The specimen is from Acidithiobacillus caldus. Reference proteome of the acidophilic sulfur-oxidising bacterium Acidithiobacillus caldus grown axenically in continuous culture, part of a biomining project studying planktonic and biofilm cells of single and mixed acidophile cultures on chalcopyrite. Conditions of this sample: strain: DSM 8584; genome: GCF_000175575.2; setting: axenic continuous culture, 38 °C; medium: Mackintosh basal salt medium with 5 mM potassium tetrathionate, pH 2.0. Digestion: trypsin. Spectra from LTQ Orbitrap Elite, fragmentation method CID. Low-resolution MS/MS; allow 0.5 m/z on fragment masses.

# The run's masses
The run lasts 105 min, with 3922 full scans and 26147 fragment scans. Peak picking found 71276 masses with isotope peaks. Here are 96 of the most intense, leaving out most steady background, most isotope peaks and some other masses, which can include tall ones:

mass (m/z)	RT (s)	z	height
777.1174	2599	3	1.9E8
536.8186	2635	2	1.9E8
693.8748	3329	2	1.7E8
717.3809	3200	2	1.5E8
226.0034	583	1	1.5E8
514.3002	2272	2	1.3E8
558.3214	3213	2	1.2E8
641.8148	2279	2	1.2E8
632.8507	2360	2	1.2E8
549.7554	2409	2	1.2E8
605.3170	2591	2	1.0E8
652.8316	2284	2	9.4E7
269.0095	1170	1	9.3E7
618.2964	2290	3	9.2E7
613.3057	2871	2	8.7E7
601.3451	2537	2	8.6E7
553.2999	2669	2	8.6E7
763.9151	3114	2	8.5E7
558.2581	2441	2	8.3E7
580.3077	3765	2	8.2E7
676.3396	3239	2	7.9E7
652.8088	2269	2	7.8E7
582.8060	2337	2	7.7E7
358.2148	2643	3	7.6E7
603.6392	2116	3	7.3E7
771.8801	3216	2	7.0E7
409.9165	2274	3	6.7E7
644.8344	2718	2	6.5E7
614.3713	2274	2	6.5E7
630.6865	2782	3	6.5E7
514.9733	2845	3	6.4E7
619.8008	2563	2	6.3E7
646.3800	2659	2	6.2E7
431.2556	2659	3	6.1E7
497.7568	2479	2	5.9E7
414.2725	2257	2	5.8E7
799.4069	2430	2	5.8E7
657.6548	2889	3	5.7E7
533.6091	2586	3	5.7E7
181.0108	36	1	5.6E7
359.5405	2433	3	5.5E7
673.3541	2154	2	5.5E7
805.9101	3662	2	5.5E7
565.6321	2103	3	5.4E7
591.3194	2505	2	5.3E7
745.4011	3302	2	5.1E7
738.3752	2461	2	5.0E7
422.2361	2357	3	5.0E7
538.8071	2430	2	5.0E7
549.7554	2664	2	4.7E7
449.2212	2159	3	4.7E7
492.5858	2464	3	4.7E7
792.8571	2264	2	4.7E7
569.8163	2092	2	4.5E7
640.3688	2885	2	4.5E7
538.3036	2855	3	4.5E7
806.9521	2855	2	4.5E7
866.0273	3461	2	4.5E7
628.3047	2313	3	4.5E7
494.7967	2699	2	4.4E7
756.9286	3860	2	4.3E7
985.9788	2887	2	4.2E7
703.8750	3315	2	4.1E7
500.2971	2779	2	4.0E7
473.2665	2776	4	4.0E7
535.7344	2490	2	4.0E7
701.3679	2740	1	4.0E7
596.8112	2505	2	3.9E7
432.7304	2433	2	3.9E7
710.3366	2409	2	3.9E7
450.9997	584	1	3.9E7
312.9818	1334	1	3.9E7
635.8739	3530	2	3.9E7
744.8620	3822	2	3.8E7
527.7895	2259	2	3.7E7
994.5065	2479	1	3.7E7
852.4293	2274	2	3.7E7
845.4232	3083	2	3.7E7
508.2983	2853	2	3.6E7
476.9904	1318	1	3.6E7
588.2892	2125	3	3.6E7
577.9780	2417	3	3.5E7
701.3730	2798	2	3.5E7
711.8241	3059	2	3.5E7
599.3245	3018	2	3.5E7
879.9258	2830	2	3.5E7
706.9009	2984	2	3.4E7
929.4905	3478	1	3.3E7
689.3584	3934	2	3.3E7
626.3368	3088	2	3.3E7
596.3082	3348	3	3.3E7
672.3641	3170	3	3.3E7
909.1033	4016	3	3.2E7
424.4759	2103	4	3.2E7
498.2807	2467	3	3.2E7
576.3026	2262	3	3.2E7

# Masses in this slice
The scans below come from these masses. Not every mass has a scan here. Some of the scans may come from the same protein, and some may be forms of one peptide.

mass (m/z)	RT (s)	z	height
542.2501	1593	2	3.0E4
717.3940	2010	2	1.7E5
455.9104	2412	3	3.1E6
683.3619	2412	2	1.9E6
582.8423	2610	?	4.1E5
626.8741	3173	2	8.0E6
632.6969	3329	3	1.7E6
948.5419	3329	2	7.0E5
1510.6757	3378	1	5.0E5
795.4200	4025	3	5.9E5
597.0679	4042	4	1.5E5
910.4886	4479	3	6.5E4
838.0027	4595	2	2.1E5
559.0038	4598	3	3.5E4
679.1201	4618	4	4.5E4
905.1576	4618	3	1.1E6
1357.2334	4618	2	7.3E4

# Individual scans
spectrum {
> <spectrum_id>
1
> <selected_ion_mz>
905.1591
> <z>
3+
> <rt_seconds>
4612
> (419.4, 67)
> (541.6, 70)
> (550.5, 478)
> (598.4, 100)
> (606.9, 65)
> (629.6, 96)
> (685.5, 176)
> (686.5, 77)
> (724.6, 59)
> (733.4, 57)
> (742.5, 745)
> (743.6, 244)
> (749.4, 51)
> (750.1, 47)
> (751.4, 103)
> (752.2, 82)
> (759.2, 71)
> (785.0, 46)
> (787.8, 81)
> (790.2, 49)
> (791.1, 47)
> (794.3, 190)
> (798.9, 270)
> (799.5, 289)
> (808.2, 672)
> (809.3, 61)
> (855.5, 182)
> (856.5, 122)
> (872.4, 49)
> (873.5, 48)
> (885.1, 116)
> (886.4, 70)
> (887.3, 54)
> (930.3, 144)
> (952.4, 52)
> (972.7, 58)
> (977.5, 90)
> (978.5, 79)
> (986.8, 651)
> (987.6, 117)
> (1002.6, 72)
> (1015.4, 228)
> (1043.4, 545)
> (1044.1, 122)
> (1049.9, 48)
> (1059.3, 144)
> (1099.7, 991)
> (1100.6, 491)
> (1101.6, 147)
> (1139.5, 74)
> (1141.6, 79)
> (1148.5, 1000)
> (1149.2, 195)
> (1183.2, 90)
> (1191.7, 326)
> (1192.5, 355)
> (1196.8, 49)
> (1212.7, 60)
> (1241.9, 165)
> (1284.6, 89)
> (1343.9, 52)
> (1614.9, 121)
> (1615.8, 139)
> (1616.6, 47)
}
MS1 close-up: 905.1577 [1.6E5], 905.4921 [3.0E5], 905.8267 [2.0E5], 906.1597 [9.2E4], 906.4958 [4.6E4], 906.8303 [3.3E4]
Peak identities: 1148.5: y22 2+, 1099.7: y11, 742.5: y8, 808.2: b15 2+, 986.8: b18 2+, 1043.4: y20 2+, 1100.6: y11 13C, 550.5: y11 2+, 1192.5: b23 2+, 1191.7: y23 2+, 798.9: b15-H2O 2+, 743.6: y8 13C, 1015.4: b19 2+, 855.5: y9, 685.5: y7, 930.3: b17 2+, 1615.8: b15 13C, 1614.9: b15, 751.4: b14 2+, 598.4: y6, 629.6: b6, 977.5: b18-H2O 2+, 1284.6: b25 2+, 686.5: y7 13C, 1002.6: y10, 606.9: y12 2+, 1212.7: y12, 1343.9: y13
Sequence: MTVSPIPSYHTGVMLPFLGSPGLIAK
Estimated confidence: very strong, 99%
From: Peptidoglycan-binding protein LysM (BAE27_15035, A0A1E7YIW0)

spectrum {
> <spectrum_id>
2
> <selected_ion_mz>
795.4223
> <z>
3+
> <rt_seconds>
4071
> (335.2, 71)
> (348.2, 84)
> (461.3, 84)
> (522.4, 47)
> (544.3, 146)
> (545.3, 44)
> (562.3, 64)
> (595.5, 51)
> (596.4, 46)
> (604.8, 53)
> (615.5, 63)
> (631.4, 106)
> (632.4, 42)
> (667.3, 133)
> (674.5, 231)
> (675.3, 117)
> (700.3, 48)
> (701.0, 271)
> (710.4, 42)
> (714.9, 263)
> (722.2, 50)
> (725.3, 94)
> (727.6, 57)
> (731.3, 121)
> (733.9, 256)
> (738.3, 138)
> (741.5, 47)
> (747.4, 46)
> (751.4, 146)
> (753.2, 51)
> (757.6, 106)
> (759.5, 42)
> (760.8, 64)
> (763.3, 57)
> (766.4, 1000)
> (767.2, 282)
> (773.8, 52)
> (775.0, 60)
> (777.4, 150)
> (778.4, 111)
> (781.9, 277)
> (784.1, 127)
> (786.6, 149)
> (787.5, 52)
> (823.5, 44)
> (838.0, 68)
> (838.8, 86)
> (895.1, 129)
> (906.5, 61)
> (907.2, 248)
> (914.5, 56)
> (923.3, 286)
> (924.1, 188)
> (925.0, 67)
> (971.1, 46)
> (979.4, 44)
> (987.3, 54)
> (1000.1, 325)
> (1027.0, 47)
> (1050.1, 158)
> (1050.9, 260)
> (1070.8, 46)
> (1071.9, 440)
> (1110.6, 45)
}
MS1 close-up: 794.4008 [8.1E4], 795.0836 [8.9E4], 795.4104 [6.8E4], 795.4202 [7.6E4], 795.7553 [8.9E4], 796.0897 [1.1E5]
Peak identities: 766.4: y6, 767.2: y6 13C, 781.9: b15 2+ or y14 2+, 674.5: b13 2+ or y12 2+, 1050.1: y19 2+, 731.3: y13 2+, 838.0: y15 2+, 971.1: y17 2+, 710.4: b7
Sequence: DAVTGEHLTLPGRDVGSLMLFR
Estimated confidence: very strong, 99%
From: Peptidoglycan-binding protein LysM (BAE27_15035, A0A1E7YIW0)

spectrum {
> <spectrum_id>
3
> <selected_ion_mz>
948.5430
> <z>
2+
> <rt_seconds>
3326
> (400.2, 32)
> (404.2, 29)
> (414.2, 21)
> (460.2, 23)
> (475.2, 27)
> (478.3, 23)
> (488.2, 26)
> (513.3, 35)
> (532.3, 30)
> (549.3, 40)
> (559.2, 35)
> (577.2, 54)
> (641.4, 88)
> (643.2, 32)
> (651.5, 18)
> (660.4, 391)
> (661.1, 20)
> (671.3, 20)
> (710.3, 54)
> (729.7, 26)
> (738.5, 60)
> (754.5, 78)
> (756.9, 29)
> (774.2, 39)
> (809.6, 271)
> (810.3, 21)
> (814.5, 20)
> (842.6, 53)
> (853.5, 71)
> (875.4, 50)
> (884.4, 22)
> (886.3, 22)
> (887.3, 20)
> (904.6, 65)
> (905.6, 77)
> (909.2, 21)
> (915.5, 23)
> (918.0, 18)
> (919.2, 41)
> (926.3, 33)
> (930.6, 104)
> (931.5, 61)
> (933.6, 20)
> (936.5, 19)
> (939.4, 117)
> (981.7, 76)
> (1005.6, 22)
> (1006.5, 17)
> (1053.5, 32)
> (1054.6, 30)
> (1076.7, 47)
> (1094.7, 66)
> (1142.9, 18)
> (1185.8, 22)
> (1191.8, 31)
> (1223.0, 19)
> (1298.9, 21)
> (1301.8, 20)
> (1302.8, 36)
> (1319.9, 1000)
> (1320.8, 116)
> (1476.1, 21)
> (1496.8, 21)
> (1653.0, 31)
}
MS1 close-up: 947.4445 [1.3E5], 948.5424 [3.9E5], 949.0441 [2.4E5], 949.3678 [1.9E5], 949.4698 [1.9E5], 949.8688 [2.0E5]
Peak identities: 1319.9: y11, 660.4: y11 2+, 809.6: y15 2+, 939.4: precursor-H2O 2+, 1320.8: y11 13C, 641.4: y5, 754.5: y6, 981.7: y8, 853.5: y7, 1094.7: y9, 738.5: y13 2+, 577.2: b6, 1076.7: y9-H2O, 549.3: a6, 1302.8: y11-NH3, 513.3: y4, 559.2: b6-H2O, 400.2: y3, 1653.0: b15, 404.2: b4-NH3, 460.2: b5-H2O, 478.3: b5, 915.5: b9, 1496.8: b14, 1301.8: y11-H2O
Sequence: YDAAGVPQLQVIQLRPK
Estimated confidence: very strong, 99%
From: Peptidoglycan-binding protein LysM (BAE27_15035, A0A1E7YIW0)

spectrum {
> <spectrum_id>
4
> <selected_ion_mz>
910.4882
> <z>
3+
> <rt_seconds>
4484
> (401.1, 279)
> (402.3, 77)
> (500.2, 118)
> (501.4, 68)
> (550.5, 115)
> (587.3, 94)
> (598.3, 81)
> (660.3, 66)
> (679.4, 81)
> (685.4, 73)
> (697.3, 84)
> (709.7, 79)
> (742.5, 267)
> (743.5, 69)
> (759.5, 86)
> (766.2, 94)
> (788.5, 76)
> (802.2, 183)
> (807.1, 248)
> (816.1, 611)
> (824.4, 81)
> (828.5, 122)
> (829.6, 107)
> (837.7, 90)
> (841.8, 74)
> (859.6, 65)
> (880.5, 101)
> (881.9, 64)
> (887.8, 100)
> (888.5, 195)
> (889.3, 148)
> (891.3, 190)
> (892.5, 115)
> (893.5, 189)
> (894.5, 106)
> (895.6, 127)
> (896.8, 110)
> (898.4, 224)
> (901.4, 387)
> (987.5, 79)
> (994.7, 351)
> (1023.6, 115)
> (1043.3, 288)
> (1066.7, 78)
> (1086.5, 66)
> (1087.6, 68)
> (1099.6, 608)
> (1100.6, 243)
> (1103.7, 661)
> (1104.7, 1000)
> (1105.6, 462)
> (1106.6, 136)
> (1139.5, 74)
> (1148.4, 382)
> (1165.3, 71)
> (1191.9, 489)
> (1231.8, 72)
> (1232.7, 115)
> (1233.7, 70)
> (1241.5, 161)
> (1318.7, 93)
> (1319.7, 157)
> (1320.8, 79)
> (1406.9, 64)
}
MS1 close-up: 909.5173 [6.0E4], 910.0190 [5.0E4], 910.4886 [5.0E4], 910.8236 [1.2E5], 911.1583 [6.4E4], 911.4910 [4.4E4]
Compared with scan 1, this peptide measures about 15.99 Da heavier. Shared peaks include that scan's y6, y7, y11, y11 2+, y20 2+, y22 2+ and y23 2+. Moved by the same mass, divided by the ion's charge: that scan's b14 2+ to 759.5, b15 2+ to 816.1.
Peak identities: 816.1: b15 2+, 1099.6: y11, 1191.9: y23 2+, 1148.4: y22 2+, 994.7: y19 2+ or b18 2+, 1043.3: y20 2+, 742.5: y8 or b7, 807.1: b15-H2O 2+, 1100.6: y11 13C, 1241.5: y24 2+, 550.5: y11 2+, 759.5: b14 2+, 598.3: y6, 1066.7: b20 2+, 685.4: y7
Sequence: M(ox)TVSPIPSYHTGVMLPFLGSPGLIAK
Estimated confidence: strong, 90%
From: Peptidoglycan-binding protein LysM (BAE27_15035, A0A1E7YIW0)

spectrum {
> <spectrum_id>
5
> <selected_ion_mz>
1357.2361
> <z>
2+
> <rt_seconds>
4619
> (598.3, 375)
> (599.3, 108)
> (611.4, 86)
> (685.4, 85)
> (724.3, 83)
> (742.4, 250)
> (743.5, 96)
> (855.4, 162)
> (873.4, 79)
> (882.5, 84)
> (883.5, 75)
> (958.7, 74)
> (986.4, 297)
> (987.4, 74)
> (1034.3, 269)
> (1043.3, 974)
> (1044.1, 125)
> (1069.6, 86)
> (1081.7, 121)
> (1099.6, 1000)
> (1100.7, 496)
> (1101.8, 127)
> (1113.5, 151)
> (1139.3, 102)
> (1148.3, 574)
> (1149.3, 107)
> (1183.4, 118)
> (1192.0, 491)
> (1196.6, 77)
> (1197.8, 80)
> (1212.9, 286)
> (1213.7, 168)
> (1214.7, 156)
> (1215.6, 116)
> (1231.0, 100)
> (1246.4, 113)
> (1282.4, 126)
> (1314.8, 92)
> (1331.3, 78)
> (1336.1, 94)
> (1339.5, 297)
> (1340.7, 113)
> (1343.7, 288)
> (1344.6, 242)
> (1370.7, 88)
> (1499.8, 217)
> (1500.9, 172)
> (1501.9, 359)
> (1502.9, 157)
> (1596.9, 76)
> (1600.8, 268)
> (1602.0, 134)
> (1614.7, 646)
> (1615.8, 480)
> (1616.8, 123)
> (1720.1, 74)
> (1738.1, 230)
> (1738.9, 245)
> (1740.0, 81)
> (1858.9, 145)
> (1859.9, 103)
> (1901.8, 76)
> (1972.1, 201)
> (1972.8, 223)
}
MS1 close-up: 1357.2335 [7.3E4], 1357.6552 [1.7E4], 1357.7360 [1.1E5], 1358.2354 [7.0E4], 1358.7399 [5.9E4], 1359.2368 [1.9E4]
The same neutral mass as scan 1, at another charge and at about the same time. Recurring here: scan 1's y6, y7, y8, y9, y11, y13, y20 2+ and y22 2+.
Peak identities: 1099.6: y11, 1043.3: y20 2+, 1614.7: b15, 1148.3: y22 2+, 1100.7: y11 13C, 1192.0: y23 2+ or b23 2+, 1615.8: b15 13C, 598.3: y6, 986.4: b18 2+, 1343.7: y13, 1600.8: y16, 742.4: y8, 1344.6: y13 13C, 1499.8: y15, 1500.9: y15 13C, 855.4: y9, 1113.5: b10, 1858.9: b17, 1602.0: y16 13C, 1081.7: y11-H2O, 599.3: y6 13C, 1859.9: b17 13C, 743.5: y8 13C, 1370.7: b13, 611.4: b6-H2O, 685.4: y7, 724.3: y8-H2O, 1196.6: b11-H2O, 1596.9: b15-H2O, 1720.1: y17-H2O
Sequence: MTVSPIPSYHTGVMLPFLGSPGLIAK
Estimated confidence: very strong, 99%
From: Peptidoglycan-binding protein LysM (BAE27_15035, A0A1E7YIW0)

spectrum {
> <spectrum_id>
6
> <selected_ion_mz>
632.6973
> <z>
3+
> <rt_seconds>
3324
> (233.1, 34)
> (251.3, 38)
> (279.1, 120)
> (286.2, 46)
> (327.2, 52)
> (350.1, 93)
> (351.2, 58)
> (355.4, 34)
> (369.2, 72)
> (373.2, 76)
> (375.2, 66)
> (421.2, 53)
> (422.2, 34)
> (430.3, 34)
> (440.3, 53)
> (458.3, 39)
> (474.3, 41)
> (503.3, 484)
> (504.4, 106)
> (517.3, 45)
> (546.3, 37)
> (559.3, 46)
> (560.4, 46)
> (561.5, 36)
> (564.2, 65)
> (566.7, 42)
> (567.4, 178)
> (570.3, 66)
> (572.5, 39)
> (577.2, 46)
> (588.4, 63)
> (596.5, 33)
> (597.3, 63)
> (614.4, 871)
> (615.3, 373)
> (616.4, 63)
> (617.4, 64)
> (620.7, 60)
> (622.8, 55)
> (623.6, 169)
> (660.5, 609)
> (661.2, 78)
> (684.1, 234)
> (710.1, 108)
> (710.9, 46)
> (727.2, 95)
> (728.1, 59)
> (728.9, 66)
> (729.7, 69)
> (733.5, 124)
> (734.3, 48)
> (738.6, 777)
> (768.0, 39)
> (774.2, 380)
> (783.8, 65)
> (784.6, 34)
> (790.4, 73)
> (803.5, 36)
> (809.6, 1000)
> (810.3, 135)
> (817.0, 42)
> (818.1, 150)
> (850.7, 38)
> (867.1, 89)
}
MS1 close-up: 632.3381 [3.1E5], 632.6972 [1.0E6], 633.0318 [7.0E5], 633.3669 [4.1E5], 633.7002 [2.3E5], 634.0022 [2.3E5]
The same neutral mass as scan 3, at another charge and at about the same time. Recurring here: scan 3's b6, y11 2+, y13 2+ and y15 2+.
Peak identities: 809.6: y15 2+, 738.6: y13 2+, 660.5: y11 2+, 774.2: y14 2+, 818.1: b15-H2O 2+, 279.1: b2, 710.1: y12 2+, 350.1: b3, 421.2: b4, 559.3: b6-H2O, 577.2: b6
Sequence: YDAAGVPQLQVIQLRPK
Estimated confidence: strong, 90%
From: Peptidoglycan-binding protein LysM (BAE27_15035, A0A1E7YIW0)

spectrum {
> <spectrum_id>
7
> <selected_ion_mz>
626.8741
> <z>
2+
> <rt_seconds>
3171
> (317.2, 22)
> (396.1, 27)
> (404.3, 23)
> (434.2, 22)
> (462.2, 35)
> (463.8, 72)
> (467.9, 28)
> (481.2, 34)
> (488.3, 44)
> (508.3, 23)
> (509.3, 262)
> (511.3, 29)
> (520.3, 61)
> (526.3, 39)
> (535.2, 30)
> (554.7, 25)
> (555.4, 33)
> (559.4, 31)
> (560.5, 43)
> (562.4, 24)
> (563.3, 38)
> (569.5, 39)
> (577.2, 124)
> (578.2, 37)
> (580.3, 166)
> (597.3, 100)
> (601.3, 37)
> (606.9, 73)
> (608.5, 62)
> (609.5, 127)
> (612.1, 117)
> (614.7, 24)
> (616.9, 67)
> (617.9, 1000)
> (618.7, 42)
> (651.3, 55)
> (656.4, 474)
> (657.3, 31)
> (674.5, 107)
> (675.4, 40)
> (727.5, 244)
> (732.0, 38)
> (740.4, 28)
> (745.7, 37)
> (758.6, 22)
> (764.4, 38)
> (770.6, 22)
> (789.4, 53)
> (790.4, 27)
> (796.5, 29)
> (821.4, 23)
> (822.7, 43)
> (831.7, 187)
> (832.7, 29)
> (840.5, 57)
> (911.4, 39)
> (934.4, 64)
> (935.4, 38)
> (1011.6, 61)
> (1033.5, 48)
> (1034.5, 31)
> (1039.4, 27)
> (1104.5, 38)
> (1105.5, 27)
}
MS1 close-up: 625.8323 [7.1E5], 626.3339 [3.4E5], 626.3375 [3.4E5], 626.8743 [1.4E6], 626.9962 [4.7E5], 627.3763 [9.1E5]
Peak identities: 617.9: precursor-H2O 2+, 656.4: y6, 509.3: b5-NH3, 727.5: y7, 580.3: b6-NH3, 597.3: b6, 1011.6: y10, 840.5: y8, 526.3: b5, 657.3: y6 13C, 559.4: y5, 396.1: b4-NH3, 508.3: b5-H2O
Sequence: QLGNLAPGTLLR
Estimated confidence: very strong, 99%
From: Peptidoglycan-binding protein LysM (BAE27_15035, A0A1E7YIW0)

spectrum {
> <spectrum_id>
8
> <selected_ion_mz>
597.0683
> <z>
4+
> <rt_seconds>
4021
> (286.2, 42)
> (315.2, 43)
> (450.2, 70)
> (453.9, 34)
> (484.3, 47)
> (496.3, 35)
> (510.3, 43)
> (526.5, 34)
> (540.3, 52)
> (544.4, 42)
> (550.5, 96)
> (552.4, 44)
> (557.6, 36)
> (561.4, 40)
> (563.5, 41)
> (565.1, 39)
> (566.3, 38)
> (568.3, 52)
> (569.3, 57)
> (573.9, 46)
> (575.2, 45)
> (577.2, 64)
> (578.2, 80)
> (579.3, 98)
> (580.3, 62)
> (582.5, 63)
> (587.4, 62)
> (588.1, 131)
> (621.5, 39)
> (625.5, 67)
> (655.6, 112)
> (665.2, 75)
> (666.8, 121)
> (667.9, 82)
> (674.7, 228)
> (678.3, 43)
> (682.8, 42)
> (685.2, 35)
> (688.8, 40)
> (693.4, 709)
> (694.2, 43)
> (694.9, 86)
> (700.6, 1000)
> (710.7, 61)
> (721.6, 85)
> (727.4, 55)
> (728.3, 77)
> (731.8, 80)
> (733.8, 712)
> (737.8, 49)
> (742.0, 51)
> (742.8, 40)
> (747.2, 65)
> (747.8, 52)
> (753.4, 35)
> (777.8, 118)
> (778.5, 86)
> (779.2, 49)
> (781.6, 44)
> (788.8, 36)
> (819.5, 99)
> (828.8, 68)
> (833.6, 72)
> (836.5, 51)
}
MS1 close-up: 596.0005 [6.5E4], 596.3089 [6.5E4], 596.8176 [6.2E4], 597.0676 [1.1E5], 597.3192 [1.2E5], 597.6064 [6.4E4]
Peak identities: 700.6: y19 3+, 733.8: y20 3+, 674.7: y12 2+ or b13 2+, 666.8: y18 3+, 731.8: b14 2+, 286.2: b3
Sequence: DAVTGEHLTLPGRDVGSLMLFR via the M+1 peak
Estimated confidence: strong, 95%
From: Peptidoglycan-binding protein LysM (BAE27_15035, A0A1E7YIW0)

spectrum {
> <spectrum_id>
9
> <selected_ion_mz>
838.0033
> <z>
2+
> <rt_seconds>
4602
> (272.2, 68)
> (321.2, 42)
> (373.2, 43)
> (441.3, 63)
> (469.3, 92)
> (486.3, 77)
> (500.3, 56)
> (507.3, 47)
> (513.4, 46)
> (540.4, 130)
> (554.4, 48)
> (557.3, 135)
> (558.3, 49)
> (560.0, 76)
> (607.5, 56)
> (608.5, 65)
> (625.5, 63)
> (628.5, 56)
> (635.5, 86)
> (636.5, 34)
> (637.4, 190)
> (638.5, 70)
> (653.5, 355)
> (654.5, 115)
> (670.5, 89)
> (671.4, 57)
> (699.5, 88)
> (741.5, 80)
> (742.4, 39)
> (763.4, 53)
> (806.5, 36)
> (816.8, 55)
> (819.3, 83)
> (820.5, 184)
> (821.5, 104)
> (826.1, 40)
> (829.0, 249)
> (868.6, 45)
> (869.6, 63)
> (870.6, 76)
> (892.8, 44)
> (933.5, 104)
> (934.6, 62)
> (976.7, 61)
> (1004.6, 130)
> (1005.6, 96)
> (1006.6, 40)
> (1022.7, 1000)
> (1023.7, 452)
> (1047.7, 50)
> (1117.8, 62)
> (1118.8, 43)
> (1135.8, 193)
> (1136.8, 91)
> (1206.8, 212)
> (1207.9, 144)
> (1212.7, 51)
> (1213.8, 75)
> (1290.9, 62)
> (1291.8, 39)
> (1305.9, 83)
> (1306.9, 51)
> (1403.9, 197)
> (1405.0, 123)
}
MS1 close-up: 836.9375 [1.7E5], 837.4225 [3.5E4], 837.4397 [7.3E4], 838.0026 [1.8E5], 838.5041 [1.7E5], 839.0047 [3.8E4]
Peak identities: 1022.7: y10, 1023.7: y10 13C, 653.5: b8, 829.0: precursor-H2O 2+, 1206.8: y12, 1403.9: b16, 1135.8: y11, 1207.9: y12 13C, 1004.6: y10-H2O, 540.4: b7, 1405.0: b16 13C, 654.5: b8 13C, 1005.6: y10-H2O 13C, 469.3: b6, 1136.8: y11 13C, 699.5: y7, 635.5: b8-H2O, 1305.9: y13, 272.2: y2, 625.5: a8, 1290.9: b15, 1117.8: y11-H2O, 976.7: b11, 628.5: y6, 1306.9: y13 13C, 1047.7: b12, 513.4: y5, 1291.8: b15 13C
Sequence: AGGALVALPLLADAGIPR
Estimated confidence: very strong, 99%
From: NADH-quinone oxidoreductase (BAE27_00280, A0A1E7YRN7)

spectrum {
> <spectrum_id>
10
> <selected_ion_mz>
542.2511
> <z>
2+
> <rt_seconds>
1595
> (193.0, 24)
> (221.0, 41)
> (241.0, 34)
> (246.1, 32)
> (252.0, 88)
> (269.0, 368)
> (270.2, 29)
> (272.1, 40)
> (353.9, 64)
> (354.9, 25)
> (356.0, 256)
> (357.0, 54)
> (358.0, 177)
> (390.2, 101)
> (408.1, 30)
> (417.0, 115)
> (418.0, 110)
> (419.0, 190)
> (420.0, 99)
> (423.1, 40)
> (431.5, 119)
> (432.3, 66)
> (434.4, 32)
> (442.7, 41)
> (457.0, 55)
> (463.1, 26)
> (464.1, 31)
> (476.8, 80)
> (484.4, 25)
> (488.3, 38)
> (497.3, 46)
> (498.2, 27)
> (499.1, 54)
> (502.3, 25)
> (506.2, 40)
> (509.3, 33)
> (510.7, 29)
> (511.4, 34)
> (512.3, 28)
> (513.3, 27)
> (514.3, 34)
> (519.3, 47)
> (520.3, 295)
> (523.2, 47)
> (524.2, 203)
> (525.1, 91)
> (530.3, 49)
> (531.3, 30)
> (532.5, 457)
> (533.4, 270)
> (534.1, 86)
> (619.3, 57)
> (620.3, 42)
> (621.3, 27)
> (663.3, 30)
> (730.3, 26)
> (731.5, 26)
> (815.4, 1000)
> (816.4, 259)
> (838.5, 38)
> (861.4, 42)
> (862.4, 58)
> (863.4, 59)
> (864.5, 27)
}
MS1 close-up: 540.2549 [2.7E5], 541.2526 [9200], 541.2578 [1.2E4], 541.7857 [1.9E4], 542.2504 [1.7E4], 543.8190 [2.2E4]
Peak identities: 815.4: y7, 269.0: b2, 816.4: y7 13C, 534.1: precursor-NH3 2+, 476.8: y8 2+, 838.5: b7, 488.3: y4, 246.1: y2
Sequence: MHPDDIEAR
Estimated confidence: weak, 55%
Competing matches: anything else - weak, 45%
From: NADH-quinone oxidoreductase (BAE27_00280, A0A1E7YRN7), if the peptide is right

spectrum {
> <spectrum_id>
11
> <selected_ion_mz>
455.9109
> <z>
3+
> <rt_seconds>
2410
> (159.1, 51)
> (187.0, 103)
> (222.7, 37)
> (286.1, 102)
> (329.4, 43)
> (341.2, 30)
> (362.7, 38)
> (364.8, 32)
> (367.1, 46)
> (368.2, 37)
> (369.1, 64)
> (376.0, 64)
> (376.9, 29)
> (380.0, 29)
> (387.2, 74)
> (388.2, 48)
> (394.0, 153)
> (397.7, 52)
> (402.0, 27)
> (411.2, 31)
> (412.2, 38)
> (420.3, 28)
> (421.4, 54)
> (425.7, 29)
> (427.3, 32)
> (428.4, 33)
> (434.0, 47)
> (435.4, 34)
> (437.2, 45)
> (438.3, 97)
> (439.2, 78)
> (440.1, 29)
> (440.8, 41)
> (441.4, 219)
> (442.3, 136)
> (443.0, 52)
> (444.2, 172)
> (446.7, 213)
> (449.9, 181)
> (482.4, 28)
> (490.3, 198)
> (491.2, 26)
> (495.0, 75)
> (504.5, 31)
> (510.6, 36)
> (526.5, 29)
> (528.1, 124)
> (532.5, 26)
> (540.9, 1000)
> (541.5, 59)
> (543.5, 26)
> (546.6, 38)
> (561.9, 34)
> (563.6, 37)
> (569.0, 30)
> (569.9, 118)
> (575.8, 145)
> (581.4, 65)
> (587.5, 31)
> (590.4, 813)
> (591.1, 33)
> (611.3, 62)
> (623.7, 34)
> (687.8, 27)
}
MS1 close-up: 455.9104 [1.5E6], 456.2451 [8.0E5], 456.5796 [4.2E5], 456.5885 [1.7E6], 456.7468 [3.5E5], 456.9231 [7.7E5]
Peak identities: 540.9: y10 2+, 590.4: y11 2+, 490.3: y9 2+, 449.9: precursor-H2O 3+, 444.2: b5, 394.0: y11 3+, 442.3: y4, 187.0: b2, 286.1: b3, 387.2: b4, 159.1: a2
Sequence: DAVTGEHLTLPGR
Estimated confidence: very strong, 99%
From: Peptidoglycan-binding protein LysM (BAE27_15035, A0A1E7YIW0)

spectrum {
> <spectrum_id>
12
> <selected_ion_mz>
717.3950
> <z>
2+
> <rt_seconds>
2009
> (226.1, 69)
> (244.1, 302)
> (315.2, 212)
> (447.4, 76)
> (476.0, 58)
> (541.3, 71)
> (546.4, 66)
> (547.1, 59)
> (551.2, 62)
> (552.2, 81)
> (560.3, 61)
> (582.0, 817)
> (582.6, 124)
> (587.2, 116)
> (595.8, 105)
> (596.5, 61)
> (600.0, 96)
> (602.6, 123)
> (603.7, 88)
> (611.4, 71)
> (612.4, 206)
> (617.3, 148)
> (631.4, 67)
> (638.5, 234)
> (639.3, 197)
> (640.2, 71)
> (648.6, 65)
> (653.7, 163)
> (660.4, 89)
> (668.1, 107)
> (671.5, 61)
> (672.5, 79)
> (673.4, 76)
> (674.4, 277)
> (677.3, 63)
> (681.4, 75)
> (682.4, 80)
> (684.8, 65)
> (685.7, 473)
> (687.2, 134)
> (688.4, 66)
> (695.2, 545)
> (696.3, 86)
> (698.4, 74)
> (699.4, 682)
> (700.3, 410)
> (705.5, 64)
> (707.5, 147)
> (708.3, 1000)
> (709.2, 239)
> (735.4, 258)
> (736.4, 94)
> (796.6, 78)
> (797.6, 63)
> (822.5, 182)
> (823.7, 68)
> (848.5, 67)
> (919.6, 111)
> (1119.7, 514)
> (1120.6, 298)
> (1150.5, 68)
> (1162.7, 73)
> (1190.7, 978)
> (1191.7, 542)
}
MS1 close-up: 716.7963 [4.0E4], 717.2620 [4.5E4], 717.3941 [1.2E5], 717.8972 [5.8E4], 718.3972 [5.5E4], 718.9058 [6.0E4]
Peak identities: 708.3: precursor-H2O 2+, 1190.7: b12, 582.0: y11 2+, 699.4: b7, 1191.7: b12 13C, 1119.7: b11, 244.1: a3 or y2, 1120.6: b11 13C, 735.4: y7, 638.5: y6, 315.2: y3, 612.4: b6, 822.5: y8, 668.1: y13 2+, 736.4: y7 13C, 682.4: b7-NH3, 796.6: b8, 681.4: b7-H2O, 1162.7: y11, 541.3: y5, 226.1: y2-H2O, 823.7: y8 13C, 546.4: y10 2+, 560.3: b11 2+
Sequence: VGDALRSPPPEAPK
Estimated confidence: very strong, 99%
From: Peptidoglycan-binding protein LysM (BAE27_15035, A0A1E7YIW0)

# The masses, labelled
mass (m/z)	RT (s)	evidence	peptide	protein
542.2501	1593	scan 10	MHPDDIEAR (uncertain)	NADH-quinone oxidoreductase (A0A1E7YRN7), if the peptide is right
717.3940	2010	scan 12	VGDALRSPPPEAPK	Peptidoglycan-binding protein LysM (A0A1E7YIW0)
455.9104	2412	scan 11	DAVTGEHLTLPGR	Peptidoglycan-binding protein LysM (A0A1E7YIW0)
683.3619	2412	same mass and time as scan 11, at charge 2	DAVTGEHLTLPGR	Peptidoglycan-binding protein LysM (A0A1E7YIW0)
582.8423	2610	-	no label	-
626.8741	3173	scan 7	QLGNLAPGTLLR	Peptidoglycan-binding protein LysM (A0A1E7YIW0)
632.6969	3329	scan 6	YDAAGVPQLQVIQLRPK	Peptidoglycan-binding protein LysM (A0A1E7YIW0)
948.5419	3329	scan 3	YDAAGVPQLQVIQLRPK	Peptidoglycan-binding protein LysM (A0A1E7YIW0)
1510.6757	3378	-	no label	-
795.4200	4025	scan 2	DAVTGEHLTLPGRDVGSLMLFR	Peptidoglycan-binding protein LysM (A0A1E7YIW0)
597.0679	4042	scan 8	DAVTGEHLTLPGRDVGSLMLFR via the M+1 peak	Peptidoglycan-binding protein LysM (A0A1E7YIW0)
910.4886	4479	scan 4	M(ox)TVSPIPSYHTGVMLPFLGSPGLIAK	Peptidoglycan-binding protein LysM (A0A1E7YIW0)
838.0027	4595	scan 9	AGGALVALPLLADAGIPR	NADH-quinone oxidoreductase (A0A1E7YRN7)
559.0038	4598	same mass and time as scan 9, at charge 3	AGGALVALPLLADAGIPR	NADH-quinone oxidoreductase (A0A1E7YRN7)
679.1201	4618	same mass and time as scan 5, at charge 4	MTVSPIPSYHTGVMLPFLGSPGLIAK	Peptidoglycan-binding protein LysM (A0A1E7YIW0)
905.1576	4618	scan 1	MTVSPIPSYHTGVMLPFLGSPGLIAK	Peptidoglycan-binding protein LysM (A0A1E7YIW0)
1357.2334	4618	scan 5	MTVSPIPSYHTGVMLPFLGSPGLIAK	Peptidoglycan-binding protein LysM (A0A1E7YIW0)

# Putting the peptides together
- Scans 1, 2, 3, 4, 5, 6, 7, 8, 11 and 12: 6 peptides of Peptidoglycan-binding protein LysM (BAE27_15035, A0A1E7YIW0). These scans cover residues 86-128, 158-169, 289-310 and 329-342 of its 348 residues.